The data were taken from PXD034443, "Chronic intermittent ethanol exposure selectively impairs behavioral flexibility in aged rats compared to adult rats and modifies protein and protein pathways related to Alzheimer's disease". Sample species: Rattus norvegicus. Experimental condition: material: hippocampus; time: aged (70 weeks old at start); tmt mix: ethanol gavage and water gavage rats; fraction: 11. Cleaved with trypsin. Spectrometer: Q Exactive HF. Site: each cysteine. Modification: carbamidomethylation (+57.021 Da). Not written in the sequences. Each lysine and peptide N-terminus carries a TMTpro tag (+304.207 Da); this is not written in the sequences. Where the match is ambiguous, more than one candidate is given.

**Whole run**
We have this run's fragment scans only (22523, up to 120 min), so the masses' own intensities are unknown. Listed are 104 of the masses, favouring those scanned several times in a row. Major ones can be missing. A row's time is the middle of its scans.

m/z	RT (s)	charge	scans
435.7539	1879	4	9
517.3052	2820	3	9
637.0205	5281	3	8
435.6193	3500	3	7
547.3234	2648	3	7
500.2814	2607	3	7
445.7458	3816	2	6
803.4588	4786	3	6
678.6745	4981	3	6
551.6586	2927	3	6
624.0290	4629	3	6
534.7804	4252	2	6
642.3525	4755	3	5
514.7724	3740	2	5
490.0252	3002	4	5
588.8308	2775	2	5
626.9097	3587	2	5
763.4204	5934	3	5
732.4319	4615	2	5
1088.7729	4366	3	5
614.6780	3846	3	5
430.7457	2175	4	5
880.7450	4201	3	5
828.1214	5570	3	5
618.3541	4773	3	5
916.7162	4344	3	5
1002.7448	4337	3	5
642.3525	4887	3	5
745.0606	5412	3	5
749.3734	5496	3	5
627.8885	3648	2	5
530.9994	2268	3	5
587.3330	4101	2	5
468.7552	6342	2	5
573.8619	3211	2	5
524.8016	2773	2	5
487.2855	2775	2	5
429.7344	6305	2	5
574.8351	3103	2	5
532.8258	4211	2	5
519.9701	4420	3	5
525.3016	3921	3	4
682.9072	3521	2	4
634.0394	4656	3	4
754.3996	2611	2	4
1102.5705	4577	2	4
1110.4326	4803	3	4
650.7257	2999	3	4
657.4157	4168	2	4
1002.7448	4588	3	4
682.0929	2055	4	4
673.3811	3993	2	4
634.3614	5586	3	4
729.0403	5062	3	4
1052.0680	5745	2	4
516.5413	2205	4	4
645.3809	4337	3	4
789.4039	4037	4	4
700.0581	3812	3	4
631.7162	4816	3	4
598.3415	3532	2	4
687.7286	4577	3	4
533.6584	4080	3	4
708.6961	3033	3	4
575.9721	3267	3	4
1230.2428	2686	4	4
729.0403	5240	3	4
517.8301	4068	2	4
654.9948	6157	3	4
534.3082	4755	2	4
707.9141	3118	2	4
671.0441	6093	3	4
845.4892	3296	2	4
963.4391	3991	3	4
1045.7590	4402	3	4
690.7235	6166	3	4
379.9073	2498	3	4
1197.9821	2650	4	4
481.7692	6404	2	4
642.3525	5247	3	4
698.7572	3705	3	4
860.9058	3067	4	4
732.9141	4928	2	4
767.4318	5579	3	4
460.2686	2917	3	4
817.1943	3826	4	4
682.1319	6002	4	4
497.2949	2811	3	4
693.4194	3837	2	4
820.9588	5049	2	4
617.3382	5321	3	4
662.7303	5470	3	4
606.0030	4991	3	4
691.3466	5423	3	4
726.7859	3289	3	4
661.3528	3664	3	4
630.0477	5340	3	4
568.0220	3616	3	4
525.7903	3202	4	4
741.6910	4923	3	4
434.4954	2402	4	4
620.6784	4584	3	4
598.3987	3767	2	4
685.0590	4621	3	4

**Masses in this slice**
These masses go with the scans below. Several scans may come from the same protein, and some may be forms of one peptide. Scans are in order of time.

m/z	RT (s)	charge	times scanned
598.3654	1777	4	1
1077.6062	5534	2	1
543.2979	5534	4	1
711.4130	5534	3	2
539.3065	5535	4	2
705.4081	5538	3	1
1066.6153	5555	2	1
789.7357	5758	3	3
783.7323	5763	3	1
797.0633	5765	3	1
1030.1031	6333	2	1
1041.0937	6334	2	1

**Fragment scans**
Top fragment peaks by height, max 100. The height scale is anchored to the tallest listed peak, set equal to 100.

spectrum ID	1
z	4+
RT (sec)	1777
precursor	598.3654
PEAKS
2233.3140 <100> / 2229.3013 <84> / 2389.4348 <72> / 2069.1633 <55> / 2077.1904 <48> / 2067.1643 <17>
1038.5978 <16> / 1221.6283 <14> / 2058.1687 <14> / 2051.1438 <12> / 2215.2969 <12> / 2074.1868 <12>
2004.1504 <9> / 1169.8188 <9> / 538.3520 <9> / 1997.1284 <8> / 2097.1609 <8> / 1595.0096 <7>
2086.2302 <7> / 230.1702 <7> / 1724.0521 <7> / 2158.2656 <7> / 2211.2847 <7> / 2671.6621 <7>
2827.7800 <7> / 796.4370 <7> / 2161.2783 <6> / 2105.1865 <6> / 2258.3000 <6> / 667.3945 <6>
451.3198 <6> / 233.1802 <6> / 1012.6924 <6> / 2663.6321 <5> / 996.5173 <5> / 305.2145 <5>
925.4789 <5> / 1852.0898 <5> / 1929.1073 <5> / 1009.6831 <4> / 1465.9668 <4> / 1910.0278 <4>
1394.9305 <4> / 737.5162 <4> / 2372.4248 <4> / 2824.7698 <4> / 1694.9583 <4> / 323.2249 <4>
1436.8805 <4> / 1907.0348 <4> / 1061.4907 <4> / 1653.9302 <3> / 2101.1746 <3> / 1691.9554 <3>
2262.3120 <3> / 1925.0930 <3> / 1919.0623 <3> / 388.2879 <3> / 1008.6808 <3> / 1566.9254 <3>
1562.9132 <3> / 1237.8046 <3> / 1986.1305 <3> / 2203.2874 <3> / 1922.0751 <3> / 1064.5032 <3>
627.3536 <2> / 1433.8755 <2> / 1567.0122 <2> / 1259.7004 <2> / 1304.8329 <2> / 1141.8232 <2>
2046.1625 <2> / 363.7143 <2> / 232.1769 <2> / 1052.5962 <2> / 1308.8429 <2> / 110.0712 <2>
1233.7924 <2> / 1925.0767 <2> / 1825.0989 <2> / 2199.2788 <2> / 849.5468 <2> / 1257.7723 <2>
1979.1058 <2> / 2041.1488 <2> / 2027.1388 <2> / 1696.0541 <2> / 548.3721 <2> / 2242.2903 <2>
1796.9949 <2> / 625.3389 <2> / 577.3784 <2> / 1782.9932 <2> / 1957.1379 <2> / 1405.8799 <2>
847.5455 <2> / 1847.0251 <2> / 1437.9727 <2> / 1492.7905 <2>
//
Annotated peaks: 451.3198 [y1] | 538.3520 [y2] | 667.3945 [y3] | 796.4370 [y4] | 925.4789 [y5] | 996.5173 [y6] | 1221.6283 [y8] | 1653.9302 [y9] | 737.5162 [b1] | 1169.8188 [b2] | 1394.9305 [b4] | 1465.9668 [b5] | 1595.0096 [b6] | 1724.0521 [b7] | 1141.8232 [a2] | 1437.9727 [a5] | 1567.0122 [a6] | 1696.0541 [a7] | 305.2145 [tag ion]
Interpretation: KKPQAEEESK - good, 90%

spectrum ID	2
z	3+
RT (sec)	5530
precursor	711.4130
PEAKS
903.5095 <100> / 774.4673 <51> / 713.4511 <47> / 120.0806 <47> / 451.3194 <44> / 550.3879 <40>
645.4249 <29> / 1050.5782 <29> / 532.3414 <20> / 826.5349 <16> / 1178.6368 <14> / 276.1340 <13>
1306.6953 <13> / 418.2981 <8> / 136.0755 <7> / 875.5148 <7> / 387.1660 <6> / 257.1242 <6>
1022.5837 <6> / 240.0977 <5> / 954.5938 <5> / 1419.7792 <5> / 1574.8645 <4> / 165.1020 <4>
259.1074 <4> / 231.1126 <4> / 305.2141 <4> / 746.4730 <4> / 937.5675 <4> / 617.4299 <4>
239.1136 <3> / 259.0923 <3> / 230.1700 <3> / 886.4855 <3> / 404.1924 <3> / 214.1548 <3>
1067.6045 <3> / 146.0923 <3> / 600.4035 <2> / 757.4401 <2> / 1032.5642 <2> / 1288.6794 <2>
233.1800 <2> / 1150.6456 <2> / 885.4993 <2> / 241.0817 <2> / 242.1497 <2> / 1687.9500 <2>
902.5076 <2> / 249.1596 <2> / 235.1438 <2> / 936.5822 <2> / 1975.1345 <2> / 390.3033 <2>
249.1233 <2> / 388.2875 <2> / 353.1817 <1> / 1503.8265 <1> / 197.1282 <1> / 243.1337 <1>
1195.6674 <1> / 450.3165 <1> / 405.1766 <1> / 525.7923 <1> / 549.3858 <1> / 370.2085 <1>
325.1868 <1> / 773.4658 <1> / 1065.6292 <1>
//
Annotated peaks: 451.3194 [y1] | 550.3879 [y2] | 713.4511 [y3] | 826.5349 [y4] | 954.5938 [y5] | 418.2981 [b1] | 532.3414 [b2] | 645.4249 [b3] | 774.4673 [b4] | 903.5095 [b5] | 1050.5782 [b6] | 1178.6368 [b7] | 1306.6953 [b8] | 1419.7792 [b9] | 937.5675 [y5-NH3] | 1065.6292 [y6-NH3] | 757.4401 [b4-NH3] | 885.4993 [b5-H2O] | 886.4855 [b5-NH3] | 1032.5642 [b6-H2O] | 1288.6794 [b8-H2O] | 390.3033 [a1] | 617.4299 [a3] | 746.4730 [a4] | 875.5148 [a5] | 1022.5837 [a6] | 1150.6456 [a7] | 214.1548 [internal QL-CO] | 241.0817 [internal EE-H2O] | 242.1497 [internal QL] | 243.1337 [internal LE] | 257.1242 [internal QQ] | 259.0923 [internal EE] | 276.1340 [internal FQ] | 370.2085 [internal QQL] | 387.1660 [internal EFQ-H2O] | 404.1924 [internal FQQ] | 405.1766 [internal EFQ] | 120.0806 [imm. F] | 136.0755 [imm. Y] | 305.2141 [tag ion]
Interpretation: LNLEEFQQLYVK - firm, 99%

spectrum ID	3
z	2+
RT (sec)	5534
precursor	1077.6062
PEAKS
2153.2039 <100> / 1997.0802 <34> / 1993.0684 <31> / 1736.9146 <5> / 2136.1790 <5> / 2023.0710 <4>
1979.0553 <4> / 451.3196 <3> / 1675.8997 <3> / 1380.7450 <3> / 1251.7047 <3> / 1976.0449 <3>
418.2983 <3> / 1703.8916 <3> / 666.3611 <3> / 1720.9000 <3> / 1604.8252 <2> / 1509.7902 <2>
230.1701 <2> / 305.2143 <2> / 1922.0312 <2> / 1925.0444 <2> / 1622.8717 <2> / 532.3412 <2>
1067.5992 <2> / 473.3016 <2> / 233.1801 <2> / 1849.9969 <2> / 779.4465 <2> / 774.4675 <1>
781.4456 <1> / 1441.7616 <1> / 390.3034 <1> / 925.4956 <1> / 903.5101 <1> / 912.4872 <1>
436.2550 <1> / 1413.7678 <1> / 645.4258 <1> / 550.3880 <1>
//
Annotated peaks: 451.3196 [y1] | 550.3880 [y2] | 1380.7450 [y8] | 1509.7902 [y9] | 1622.8717 [y10] | 1736.9146 [y11] | 418.2983 [b1] | 532.3412 [b2] | 645.4258 [b3] | 774.4675 [b4] | 925.4956 [b5] | 1441.7616 [b9] | 1604.8252 [b10] | 1703.8916 [b11] | 390.3034 [a1] | 1413.7678 [a9] | 1675.8997 [a11] | 305.2143 [tag ion]
Interpretation: LNLEEFQQLYVK + a sodium ion in place of a proton (+21.982 Da) (site open) - tentative, 40%

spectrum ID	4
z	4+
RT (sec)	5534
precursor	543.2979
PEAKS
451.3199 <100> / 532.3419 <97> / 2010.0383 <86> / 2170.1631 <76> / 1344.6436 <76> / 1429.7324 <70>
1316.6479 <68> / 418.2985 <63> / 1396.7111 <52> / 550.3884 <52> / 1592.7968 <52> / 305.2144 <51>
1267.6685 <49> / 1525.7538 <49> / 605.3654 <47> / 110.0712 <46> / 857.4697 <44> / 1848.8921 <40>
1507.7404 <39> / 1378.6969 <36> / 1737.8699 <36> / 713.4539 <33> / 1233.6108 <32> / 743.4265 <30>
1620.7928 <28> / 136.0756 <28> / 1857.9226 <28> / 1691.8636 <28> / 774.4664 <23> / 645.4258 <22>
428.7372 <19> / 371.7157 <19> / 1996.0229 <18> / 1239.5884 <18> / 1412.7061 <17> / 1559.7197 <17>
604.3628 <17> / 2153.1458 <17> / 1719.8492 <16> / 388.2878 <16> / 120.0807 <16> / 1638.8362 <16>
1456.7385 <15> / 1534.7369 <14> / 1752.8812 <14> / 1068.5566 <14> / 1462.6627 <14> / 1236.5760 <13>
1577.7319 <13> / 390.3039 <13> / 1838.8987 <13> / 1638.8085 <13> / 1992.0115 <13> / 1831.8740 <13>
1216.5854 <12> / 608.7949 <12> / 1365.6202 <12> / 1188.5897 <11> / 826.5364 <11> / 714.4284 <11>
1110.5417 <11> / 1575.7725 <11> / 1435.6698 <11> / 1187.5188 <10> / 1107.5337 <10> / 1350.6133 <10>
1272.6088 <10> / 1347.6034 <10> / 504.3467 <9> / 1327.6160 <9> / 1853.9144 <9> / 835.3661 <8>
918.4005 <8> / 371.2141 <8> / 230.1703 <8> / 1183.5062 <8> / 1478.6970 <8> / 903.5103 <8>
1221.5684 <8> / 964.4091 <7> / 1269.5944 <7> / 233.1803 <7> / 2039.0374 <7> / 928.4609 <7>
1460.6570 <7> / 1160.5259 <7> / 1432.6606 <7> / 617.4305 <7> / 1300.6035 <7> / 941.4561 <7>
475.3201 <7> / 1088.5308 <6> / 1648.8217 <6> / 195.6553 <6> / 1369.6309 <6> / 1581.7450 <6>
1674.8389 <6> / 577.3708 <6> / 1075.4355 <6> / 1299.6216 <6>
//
Relative to scan 2, the neutral mass is about 37.95 Da heavier. The peaks in common include that scan's b1, b2, b3, b4, y1, y2, y3 and y4. Moved by the same mass: that scan's b5 to 941.4561, b6 to 1088.5308, b7 to 1216.5854, b8 to 1344.6436.
Annotated peaks: 451.3199 [y1] | 550.3884 [y2] | 713.4539 [y3] | 826.5364 [y4] | 1396.7111 [y8] | 1525.7538 [y9] | 1638.8362 [y10] | 1752.8812 [y11] | 418.2985 [b1] | 532.3419 [b2] | 645.4258 [b3] | 774.4664 [b4] | 941.4561 [b5] | 1088.5308 [b6] | 1216.5854 [b7] | 1344.6436 [b8] | 1620.7928 [b10] | 1719.8492 [b11] | 1378.6969 [y8-H2O] | 1507.7404 [y9-H2O] | 1327.6160 [b8-NH3] | 390.3039 [a1] | 504.3467 [a2] | 617.4305 [a3] | 1188.5897 [a7] | 1316.6479 [a8] | 1592.7968 [a10] | 1691.8636 [a11] | 2170.1631 [parent] | 120.0807 [imm. F] | 136.0756 [imm. Y] | 305.2144 [tag ion]
Interpretation: LNLEEFQQLYVK with a calcium ion in place of two protons (+37.947 Da) (unlocalised) - good, 90%

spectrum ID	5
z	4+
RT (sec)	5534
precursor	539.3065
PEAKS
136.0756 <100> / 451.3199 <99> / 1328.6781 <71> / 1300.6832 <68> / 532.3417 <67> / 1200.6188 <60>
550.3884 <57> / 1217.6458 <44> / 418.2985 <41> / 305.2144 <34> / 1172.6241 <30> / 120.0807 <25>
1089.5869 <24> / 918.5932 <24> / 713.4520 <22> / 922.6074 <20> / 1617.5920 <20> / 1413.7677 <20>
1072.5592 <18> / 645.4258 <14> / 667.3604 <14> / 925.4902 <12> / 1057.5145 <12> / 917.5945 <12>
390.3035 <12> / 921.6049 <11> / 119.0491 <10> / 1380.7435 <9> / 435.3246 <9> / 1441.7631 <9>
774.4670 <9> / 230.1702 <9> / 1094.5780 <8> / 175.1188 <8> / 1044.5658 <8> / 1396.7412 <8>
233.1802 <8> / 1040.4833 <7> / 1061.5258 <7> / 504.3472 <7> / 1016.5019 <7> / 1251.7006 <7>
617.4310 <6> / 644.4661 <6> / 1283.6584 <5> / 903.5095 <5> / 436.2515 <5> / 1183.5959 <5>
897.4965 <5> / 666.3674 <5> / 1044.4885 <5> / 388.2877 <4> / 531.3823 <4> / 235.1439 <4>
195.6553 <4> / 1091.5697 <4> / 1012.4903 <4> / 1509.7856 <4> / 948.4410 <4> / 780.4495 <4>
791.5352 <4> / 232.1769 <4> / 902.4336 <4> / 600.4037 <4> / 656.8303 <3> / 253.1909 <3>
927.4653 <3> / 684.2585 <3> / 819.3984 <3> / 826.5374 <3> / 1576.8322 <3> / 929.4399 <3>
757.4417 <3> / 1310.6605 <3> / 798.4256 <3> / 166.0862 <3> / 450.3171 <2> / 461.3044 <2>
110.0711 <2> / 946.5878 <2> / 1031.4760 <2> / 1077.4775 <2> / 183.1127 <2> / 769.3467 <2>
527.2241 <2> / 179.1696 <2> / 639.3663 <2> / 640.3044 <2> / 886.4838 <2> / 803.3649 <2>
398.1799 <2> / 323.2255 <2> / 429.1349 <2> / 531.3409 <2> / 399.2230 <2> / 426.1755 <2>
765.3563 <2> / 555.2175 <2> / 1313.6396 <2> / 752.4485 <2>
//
Annotated peaks: none made
Interpretation: no peptide assigned

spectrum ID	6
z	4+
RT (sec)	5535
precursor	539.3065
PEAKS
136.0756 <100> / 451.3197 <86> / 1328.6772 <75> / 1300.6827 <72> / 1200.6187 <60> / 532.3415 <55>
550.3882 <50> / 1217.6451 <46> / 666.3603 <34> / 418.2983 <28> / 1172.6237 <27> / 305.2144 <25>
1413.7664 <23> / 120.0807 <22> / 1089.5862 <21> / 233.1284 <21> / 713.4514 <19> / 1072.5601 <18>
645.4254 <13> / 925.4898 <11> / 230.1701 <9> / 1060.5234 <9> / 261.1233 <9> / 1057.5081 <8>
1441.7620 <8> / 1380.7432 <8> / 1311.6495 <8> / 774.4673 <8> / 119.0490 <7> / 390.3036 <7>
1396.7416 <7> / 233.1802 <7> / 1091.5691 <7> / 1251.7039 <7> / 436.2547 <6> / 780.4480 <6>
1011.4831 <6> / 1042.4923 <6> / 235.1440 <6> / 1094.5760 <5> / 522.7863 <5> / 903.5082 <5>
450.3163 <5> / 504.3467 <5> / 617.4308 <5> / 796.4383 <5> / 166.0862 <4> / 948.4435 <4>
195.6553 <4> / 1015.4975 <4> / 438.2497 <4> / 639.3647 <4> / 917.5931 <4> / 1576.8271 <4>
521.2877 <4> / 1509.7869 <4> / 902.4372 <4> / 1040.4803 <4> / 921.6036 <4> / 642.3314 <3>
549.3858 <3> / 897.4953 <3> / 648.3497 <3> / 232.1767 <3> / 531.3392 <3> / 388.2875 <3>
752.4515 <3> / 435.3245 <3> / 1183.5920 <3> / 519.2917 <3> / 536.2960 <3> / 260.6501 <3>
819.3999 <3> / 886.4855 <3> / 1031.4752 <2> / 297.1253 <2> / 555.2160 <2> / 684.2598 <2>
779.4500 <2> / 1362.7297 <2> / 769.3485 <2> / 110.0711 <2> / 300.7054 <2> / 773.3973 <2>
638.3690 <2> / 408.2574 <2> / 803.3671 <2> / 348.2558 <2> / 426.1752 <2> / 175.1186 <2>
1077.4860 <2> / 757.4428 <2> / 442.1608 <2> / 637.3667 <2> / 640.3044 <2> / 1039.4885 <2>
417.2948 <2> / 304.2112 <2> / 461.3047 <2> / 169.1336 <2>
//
Compared with scan 2, this peptide measures about 21.98 Da heavier. The peaks in common include that scan's b1, b2, b3, b4, y1, y2 and y3. Moved by the same mass: scan 2's b5 to 925.4898, b6 to 1072.5601, b7 to 1200.6187, b8 to 1328.6772, b9 to 1441.7620.
Annotated peaks: 451.3197 [y1] | 550.3882 [y2] | 713.4514 [y3] | 1380.7432 [y8] | 1509.7869 [y9] | 418.2983 [b1] | 532.3415 [b2] | 645.4254 [b3] | 774.4673 [b4] | 925.4898 [b5] | 1072.5601 [b6] | 1200.6187 [b7] | 1328.6772 [b8] | 1441.7620 [b9] | 1362.7297 [y8-H2O] | 757.4428 [b4-NH3] | 1183.5920 [b7-NH3] | 1311.6495 [b8-NH3] | 390.3036 [a1] | 504.3467 [a2] | 617.4308 [a3] | 897.4953 [a5] | 1172.6237 [a7] | 1300.6827 [a8] | 1413.7664 [a9] | 555.2160 [internal E[Cation:Na]FQQ] | 120.0807 [imm. F] | 136.0756 [imm. Y] | 305.2144 [tag ion]
Interpretation: LNLEEFQQLYVK, carrying a sodium ion in place of a proton (+21.982 Da) at an undetermined site - good, 90%

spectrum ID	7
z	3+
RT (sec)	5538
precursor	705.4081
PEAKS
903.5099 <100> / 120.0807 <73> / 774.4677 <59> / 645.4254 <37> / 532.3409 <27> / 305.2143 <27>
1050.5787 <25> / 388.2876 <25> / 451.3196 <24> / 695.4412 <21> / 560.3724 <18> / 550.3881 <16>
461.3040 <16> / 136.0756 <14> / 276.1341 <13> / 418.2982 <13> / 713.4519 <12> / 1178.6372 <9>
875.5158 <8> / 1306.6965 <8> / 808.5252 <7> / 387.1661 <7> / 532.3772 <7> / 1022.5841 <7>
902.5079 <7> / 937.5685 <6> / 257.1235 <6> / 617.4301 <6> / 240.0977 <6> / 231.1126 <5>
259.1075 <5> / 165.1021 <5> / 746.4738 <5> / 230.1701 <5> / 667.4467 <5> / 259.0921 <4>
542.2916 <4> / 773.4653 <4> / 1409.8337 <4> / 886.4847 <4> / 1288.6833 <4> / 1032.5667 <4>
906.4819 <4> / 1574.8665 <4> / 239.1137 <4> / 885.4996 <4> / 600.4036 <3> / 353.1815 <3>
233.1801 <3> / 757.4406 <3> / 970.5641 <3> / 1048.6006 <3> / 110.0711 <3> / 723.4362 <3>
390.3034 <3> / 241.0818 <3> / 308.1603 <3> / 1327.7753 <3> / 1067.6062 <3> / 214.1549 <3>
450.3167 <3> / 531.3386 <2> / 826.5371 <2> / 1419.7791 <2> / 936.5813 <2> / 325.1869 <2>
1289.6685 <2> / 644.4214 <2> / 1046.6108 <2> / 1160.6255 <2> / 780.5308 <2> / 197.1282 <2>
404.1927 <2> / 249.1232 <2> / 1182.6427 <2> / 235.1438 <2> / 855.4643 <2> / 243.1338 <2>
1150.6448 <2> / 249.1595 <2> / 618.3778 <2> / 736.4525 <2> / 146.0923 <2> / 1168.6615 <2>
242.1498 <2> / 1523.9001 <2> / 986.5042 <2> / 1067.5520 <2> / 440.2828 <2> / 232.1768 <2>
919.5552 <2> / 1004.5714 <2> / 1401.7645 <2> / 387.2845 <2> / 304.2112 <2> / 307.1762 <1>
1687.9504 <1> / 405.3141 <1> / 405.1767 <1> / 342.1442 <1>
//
Annotated peaks: none made
Interpretation: no peptide assigned

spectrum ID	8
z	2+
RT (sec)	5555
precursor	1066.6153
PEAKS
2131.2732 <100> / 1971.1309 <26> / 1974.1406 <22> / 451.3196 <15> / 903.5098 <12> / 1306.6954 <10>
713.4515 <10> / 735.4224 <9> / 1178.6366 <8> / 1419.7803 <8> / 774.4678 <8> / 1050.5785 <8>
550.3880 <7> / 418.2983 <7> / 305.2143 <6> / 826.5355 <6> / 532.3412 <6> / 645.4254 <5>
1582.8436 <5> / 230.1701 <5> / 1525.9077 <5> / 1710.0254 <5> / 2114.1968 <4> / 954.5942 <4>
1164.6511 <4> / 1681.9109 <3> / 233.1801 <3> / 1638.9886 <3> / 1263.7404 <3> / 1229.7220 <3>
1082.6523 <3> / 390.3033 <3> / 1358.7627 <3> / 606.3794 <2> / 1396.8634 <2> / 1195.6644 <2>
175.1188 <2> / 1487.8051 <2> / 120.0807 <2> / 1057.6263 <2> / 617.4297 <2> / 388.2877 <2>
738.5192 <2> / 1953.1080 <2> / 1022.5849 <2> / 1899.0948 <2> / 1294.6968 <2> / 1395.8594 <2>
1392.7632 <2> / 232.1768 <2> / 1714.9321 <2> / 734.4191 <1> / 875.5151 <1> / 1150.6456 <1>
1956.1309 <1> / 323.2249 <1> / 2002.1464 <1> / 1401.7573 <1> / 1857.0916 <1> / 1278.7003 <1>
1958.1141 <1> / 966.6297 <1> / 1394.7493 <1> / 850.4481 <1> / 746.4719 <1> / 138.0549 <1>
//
Same neutral mass as scan 2, at another charge and at about the same time. Recurring here: scan 2's b7, b8, b9, y1, y2, y3, y4 and y5.
Annotated peaks: 451.3196 [y1] | 550.3880 [y2] | 713.4515 [y3] | 826.5355 [y4] | 954.5942 [y5] | 1082.6523 [y6] | 1229.7220 [y7] | 1358.7627 [y8] | 1487.8051 [y9] | 1714.9321 [y11] | 418.2983 [b1] | 532.3412 [b2] | 645.4254 [b3] | 774.4678 [b4] | 903.5098 [b5] | 1050.5785 [b6] | 1178.6366 [b7] | 1306.6954 [b8] | 1419.7803 [b9] | 1582.8436 [b10] | 1681.9109 [b11] | 1401.7573 [b9-H2O] | 390.3033 [a1] | 617.4297 [a3] | 746.4719 [a4] | 875.5151 [a5] | 1022.5849 [a6] | 1150.6456 [a7] | 1278.7003 [a8] | 120.0807 [imm. F] | 305.2143 [tag ion]
Interpretation: LNLEEFQQLYVK - firm, 99%

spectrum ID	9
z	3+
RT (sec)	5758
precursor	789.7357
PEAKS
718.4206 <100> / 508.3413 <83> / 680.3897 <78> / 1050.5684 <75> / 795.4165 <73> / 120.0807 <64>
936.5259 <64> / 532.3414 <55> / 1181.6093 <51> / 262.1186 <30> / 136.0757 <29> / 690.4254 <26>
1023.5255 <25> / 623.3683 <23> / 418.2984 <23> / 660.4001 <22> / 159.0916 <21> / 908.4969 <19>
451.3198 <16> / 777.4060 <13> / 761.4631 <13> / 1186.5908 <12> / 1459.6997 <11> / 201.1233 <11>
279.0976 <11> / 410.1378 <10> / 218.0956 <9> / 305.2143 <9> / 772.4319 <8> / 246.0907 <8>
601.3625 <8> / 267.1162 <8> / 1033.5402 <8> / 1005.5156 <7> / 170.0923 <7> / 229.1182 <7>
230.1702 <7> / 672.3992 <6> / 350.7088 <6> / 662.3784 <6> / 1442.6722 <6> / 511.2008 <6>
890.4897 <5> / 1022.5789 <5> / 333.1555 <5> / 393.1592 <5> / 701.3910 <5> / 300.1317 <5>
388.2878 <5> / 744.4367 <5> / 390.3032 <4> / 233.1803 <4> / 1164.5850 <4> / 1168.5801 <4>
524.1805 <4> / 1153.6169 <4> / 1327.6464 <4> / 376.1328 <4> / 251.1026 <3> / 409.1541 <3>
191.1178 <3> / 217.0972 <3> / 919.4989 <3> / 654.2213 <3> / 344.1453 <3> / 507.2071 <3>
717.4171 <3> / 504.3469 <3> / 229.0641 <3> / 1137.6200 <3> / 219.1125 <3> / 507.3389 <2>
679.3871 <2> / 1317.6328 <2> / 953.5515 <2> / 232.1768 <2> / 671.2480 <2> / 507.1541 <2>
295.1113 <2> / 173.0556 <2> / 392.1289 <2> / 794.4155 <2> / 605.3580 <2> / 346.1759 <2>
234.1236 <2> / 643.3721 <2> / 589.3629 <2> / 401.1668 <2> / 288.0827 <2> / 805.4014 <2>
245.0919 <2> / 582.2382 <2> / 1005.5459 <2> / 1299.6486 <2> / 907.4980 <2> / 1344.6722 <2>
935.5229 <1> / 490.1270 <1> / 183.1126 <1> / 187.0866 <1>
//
Annotated peaks: 451.3198 [y1] | 508.3413 [y2] | 623.3683 [y3] | 680.3897 [y4] | 795.4165 [y5] | 908.4969 [y6] | 1023.5255 [y7] | 1186.5908 [y8] | 1317.6328 [y9] | 418.2984 [b1] | 532.3414 [b2] | 718.4206 [b3] | 936.5259 [b5] | 1050.5684 [b6] | 1181.6093 [b7] | 1344.6722 [b8] | 1459.6997 [b9] | 605.3580 [y3-H2O] | 662.3784 [y4-H2O] | 777.4060 [y5-H2O] | 890.4897 [y6-H2O] | 1005.5156 [y7-H2O] | 1168.5801 [y8-H2O] | 701.3910 [b3-NH3] | 772.4319 [b4-NH3] | 919.4989 [b5-NH3] | 1033.5402 [b6-NH3] | 1164.5850 [b7-NH3] | 1327.6464 [b8-NH3] | 1442.6722 [b9-NH3] | 390.3032 [a1] | 504.3469 [a2] | 690.4254 [a3] | 1022.5789 [a6] | 1153.6169 [a7] | 173.0556 [internal DG] | 191.1178 [internal AF-CO] | 201.1233 [internal DL-CO] | 218.0956 [internal NM-CO] | 219.1125 [internal AF] | 229.1182 [internal DL] | 234.1236 [internal FN-CO] | 246.0907 [internal NM] | 251.1026 [internal YD-CO] | 262.1186 [internal FN] | 267.1162 [internal MY-CO] | 279.0976 [internal YD] | 288.0827 [internal DGD] | 295.1113 [internal MY] | 333.1555 [internal AFN] | 344.1453 [internal DLD] | 393.1592 [internal FNM] | 401.1668 [internal DLDG] | 409.1541 [internal NMY] | 410.1378 [internal MYD] | 507.2071 [internal YDLD] | 524.1805 [internal NMYD] | 120.0807 [imm. F] | 136.0757 [imm. Y] | 159.0916 [imm. W] | 305.2143 [tag ion]
Interpretation: LNWAFNMYDLDGDGK - firm, 99%

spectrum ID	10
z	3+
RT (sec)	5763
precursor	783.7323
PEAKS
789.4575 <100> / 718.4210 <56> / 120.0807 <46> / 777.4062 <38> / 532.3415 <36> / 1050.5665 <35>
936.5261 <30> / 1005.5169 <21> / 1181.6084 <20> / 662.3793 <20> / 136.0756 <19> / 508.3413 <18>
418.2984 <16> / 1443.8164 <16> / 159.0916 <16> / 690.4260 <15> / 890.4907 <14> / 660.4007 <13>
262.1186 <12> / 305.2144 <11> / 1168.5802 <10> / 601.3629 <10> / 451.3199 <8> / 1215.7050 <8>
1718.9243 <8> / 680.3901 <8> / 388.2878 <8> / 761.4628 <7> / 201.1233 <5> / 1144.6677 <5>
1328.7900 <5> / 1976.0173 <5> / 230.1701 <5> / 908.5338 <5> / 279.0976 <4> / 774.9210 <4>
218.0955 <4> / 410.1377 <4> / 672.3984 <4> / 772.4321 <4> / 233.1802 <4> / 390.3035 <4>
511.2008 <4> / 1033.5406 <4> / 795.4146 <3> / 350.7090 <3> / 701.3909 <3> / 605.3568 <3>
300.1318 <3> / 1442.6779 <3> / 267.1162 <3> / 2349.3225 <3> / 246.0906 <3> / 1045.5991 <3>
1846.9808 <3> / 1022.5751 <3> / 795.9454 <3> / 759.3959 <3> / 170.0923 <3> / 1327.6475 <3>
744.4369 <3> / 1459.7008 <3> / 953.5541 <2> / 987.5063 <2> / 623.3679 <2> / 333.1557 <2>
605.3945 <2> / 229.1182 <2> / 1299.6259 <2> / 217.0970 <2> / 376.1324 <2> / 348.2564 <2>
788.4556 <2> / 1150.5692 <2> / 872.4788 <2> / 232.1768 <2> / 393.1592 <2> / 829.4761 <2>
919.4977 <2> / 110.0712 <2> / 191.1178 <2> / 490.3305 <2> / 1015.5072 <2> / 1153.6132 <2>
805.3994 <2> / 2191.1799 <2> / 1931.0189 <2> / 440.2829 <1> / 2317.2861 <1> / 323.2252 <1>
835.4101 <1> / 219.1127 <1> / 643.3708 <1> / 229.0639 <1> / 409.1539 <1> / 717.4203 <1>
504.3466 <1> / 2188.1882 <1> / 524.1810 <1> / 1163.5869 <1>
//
Compared with scan 9, this peptide measures about 18.01 Da lighter. The peaks in common include scan 9's b5, b6, b7, b9, y1, y2, y3 and y4. Shifted by that mass: that scan's y5 to 777.4062, y6 to 890.4907, y7 to 1005.5169, y8 to 1168.5802, y9 to 1299.6259.
Annotated peaks: 451.3199 [y1] | 508.3413 [y2] | 623.3679 [y3] | 680.3901 [y4] | 777.4062 [y5] | 890.4907 [y6] | 1005.5169 [y7] | 1168.5802 [y8] | 1299.6259 [y9] | 418.2984 [b1] | 532.3415 [b2] | 718.4210 [b3] | 789.4575 [b4] | 936.5261 [b5] | 1050.5665 [b6] | 1181.6084 [b7] | 1459.7008 [b9] | 490.3305 [y2-H2O] | 605.3568 [y3-H2O] | 662.3793 [y4-H2O] | 759.3959 [y5-H2O] | 872.4788 [y6-H2O] | 987.5063 [y7-H2O] | 1150.5692 [y8-H2O] | 701.3909 [b3-NH3] | 772.4321 [b4-NH3] | 919.4977 [b5-NH3] | 1033.5406 [b6-NH3] | 1327.6475 [b8-NH3] | 1442.6779 [b9-NH3] | 390.3035 [a1] | 504.3466 [a2] | 690.4260 [a3] | 761.4628 [a4] | 908.5338 [a5] | 1022.5751 [a6] | 1153.6132 [a7] | 191.1178 [internal AF-CO] | 201.1233 [internal DL-CO] | 218.0955 [internal NM-CO] | 219.1127 [internal AF] | 229.1182 [internal DL] | 246.0906 [internal NM] | 262.1186 [internal FN] | 279.0976 [internal YD] | 333.1557 [internal AFN] | 393.1592 [internal FNM] | 409.1539 [internal NMY] | 410.1377 [internal MYD] | 524.1810 [internal NMYD] | 120.0807 [imm. F] | 136.0756 [imm. Y] | 159.0916 [imm. W] | 305.2144 [tag ion]
Interpretation: LNWAFNMYDLD[Dehydrated]GDGK - good, 85%

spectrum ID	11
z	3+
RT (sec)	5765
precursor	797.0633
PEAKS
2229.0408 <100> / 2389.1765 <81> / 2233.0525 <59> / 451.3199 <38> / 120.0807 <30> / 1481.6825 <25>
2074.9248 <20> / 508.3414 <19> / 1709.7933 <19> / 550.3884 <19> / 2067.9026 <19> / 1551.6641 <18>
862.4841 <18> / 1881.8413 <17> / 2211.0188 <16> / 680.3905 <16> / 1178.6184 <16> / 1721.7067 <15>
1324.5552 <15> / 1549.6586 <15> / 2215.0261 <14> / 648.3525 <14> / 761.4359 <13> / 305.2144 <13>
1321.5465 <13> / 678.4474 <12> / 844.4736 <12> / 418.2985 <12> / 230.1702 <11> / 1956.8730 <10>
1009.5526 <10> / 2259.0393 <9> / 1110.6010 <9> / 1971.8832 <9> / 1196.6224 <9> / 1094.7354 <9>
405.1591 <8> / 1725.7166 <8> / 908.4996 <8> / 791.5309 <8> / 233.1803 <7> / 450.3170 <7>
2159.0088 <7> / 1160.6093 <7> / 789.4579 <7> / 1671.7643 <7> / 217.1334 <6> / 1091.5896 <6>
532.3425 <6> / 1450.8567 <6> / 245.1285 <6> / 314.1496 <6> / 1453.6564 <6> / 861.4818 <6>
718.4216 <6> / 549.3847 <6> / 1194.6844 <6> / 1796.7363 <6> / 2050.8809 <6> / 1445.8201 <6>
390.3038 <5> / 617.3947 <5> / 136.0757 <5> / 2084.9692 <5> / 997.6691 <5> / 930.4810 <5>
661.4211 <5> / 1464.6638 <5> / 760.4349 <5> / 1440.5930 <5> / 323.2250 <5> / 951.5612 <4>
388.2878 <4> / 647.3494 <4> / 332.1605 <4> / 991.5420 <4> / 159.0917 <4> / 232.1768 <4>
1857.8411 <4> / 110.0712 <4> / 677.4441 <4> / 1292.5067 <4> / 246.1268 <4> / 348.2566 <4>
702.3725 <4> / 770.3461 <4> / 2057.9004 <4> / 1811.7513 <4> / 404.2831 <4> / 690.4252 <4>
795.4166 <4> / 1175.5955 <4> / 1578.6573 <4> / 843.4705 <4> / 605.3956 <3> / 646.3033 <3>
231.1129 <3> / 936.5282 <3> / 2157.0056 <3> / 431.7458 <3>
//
Against scan 9, the neutral mass is about 21.98 Da heavier. The peaks in common include scan 9's b2, b3, b5, y1, y2, y4, y5 and y6. Moved by the same mass: that scan's b9 to 1481.6825.
Annotated peaks: 451.3199 [y1] | 508.3414 [y2] | 680.3905 [y4] | 795.4166 [y5] | 908.4996 [y6] | 1453.6564 [y10] | 1671.7643 [y12] | 1857.8411 [y13] | 1971.8832 [y14] | 418.2985 [b1] | 532.3425 [b2] | 718.4216 [b3] | 789.4579 [b4] | 936.5282 [b5] | 1481.6825 [b9] | 1709.7933 [b11] | 1881.8413 [b13] | 1464.6638 [b9-NH3] | 390.3038 [a1] | 690.4252 [a3] | 2389.1765 [parent] | 120.0807 [imm. F] | 136.0757 [imm. Y] | 159.0917 [imm. W] | 305.2144 [tag ion]
Interpretation: LNWAFNMYDLDGDGK + a sodium ion in place of a proton (+21.982 Da) (site open) - good, 90%

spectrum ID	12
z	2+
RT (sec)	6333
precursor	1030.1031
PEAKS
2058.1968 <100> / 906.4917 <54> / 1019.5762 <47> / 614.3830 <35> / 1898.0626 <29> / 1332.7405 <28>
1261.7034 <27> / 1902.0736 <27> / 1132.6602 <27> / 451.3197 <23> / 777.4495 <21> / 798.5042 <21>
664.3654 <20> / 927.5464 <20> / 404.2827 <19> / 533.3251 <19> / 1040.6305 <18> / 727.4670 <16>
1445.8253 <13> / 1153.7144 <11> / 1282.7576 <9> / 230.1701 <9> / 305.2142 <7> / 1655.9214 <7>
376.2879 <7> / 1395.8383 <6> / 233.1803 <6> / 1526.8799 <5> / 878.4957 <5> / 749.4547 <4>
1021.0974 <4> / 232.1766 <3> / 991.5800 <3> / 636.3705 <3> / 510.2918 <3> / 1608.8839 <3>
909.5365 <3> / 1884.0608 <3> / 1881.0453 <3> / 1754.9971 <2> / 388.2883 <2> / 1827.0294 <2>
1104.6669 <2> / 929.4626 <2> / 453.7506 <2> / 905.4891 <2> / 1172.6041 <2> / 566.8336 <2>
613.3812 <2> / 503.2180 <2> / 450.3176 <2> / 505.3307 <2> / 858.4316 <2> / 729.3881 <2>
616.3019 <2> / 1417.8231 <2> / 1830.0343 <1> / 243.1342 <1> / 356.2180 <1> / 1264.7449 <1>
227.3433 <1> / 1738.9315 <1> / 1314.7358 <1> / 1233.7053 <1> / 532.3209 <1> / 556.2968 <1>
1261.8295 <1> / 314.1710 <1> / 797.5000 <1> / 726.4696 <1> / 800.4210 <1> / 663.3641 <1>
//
Annotated peaks: 451.3197 [y1] | 614.3830 [y2] | 727.4670 [y3] | 798.5042 [y4] | 927.5464 [y5] | 1040.6305 [y6] | 1153.7144 [y7] | 1282.7576 [y8] | 1395.8383 [y9] | 1526.8799 [y10] | 1655.9214 [y11] | 404.2827 [b1] | 533.3251 [b2] | 664.3654 [b3] | 777.4495 [b4] | 906.4917 [b5] | 1019.5762 [b6] | 1132.6602 [b7] | 1261.7034 [b8] | 1332.7405 [b9] | 1445.8253 [b10] | 1608.8839 [b11] | 909.5365 [y5-H2O] | 1264.7449 [y8-H2O] | 1314.7358 [b9-H2O] | 376.2879 [a1] | 505.3307 [a2] | 636.3705 [a3] | 749.4547 [a4] | 878.4957 [a5] | 991.5800 [a6] | 1104.6669 [a7] | 1233.7053 [a8] | 1417.8231 [a10] | 1021.0974 [parent-H2O++] | 243.1342 [internal LE] | 314.1710 [internal IEA] | 356.2180 [internal LEI] | 503.2180 [internal EMLE] | 305.2142 [tag ion]
Interpretation: VEMLEIIEAIYK - firm, 99%

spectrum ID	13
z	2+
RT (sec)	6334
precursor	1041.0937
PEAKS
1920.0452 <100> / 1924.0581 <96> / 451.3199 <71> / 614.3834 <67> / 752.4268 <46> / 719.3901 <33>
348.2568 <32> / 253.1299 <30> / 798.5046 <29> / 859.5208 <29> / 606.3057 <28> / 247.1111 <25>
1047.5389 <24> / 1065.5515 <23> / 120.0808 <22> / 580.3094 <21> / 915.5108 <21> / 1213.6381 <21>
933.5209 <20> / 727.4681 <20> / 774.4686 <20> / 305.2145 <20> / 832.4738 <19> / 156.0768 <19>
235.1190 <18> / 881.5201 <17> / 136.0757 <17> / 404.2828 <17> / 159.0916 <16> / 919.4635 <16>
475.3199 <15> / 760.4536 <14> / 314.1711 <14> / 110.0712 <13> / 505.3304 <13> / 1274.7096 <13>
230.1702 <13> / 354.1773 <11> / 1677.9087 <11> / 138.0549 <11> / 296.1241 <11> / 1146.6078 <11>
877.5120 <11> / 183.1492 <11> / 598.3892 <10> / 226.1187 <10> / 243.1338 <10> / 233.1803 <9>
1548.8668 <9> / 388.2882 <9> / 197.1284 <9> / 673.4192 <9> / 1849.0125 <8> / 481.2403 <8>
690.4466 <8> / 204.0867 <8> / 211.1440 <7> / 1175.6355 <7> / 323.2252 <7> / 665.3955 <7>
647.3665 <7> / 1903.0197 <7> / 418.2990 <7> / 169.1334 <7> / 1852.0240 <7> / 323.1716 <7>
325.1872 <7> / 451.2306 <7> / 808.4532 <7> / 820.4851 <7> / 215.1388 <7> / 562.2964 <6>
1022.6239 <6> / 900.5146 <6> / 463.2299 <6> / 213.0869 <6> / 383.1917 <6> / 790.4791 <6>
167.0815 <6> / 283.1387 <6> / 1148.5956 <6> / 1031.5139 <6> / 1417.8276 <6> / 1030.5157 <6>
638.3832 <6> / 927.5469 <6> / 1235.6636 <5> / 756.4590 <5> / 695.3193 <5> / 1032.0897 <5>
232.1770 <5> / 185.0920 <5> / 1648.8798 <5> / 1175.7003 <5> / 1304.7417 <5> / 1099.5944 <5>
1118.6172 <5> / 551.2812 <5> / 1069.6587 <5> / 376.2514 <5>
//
Relative to scan 12, this peptide measures about 21.98 Da heavier. The peaks in common include scan 12's b1, y1, y2, y3 and y4. Shifted by that mass: that scan's y7 to 1175.7003, y8 to 1304.7417, y9 to 1417.8276, y10 to 1548.8668, y11 to 1677.9087.
Annotated peaks: 451.3199 [y1] | 614.3834 [y2] | 727.4681 [y3] | 798.5046 [y4] | 1175.7003 [y7] | 1304.7417 [y8] | 1417.8276 [y9] | 1548.8668 [y10] | 1677.9087 [y11] | 404.2828 [b1] | 505.3304 [a2] | 1032.0897 [parent-H2O++] | 136.0757 [imm. Y] | 305.2145 [tag ion]
Interpretation: VEMLEIIEAIYK and a sodium ion in place of a proton (+21.982 Da), position not fixed by the fragments - good, 90%

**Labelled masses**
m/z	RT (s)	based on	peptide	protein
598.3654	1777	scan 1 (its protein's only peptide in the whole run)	KKPQAEEESK	Bod1l1 (rests on one peptide)
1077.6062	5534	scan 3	LNLEEFQQLYVK plus a sodium ion in place of a proton (+21.982 Da), site not determined (only a guess)	Vsnl1, if the peptide is right
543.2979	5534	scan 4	LNLEEFQQLYVK with a calcium ion in place of two protons (+37.947 Da); the site is not settled	Vsnl1
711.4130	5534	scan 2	LNLEEFQQLYVK	Vsnl1
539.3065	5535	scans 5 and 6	LNLEEFQQLYVK, carrying a sodium ion in place of a proton (+21.982 Da) at an undetermined site	Vsnl1
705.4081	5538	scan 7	not assigned	-
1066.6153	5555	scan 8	LNLEEFQQLYVK	Vsnl1
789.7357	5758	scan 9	LNWAFNMYDLDGDGK	Vsnl1
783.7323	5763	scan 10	LNWAFNMYDLD[Dehydrated]GDGK	Vsnl1
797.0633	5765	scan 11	LNWAFNMYDLDGDGK with a sodium ion in place of a proton (+21.982 Da) (unlocalised)	Vsnl1
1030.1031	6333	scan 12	VEMLEIIEAIYK	Vsnl1
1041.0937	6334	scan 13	VEMLEIIEAIYK plus a sodium ion in place of a proton (+21.982 Da), site not determined	Vsnl1

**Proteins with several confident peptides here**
- Scans 2, 4, 6, 8, 9, 10, 11, 12 and 13: 3 peptides of Visinin-like protein 1 (Vsnl1, P62762). These scans cover residues 43-54, 101-115 and 119-130 of its 191 residues. Scan 3 may belong here too.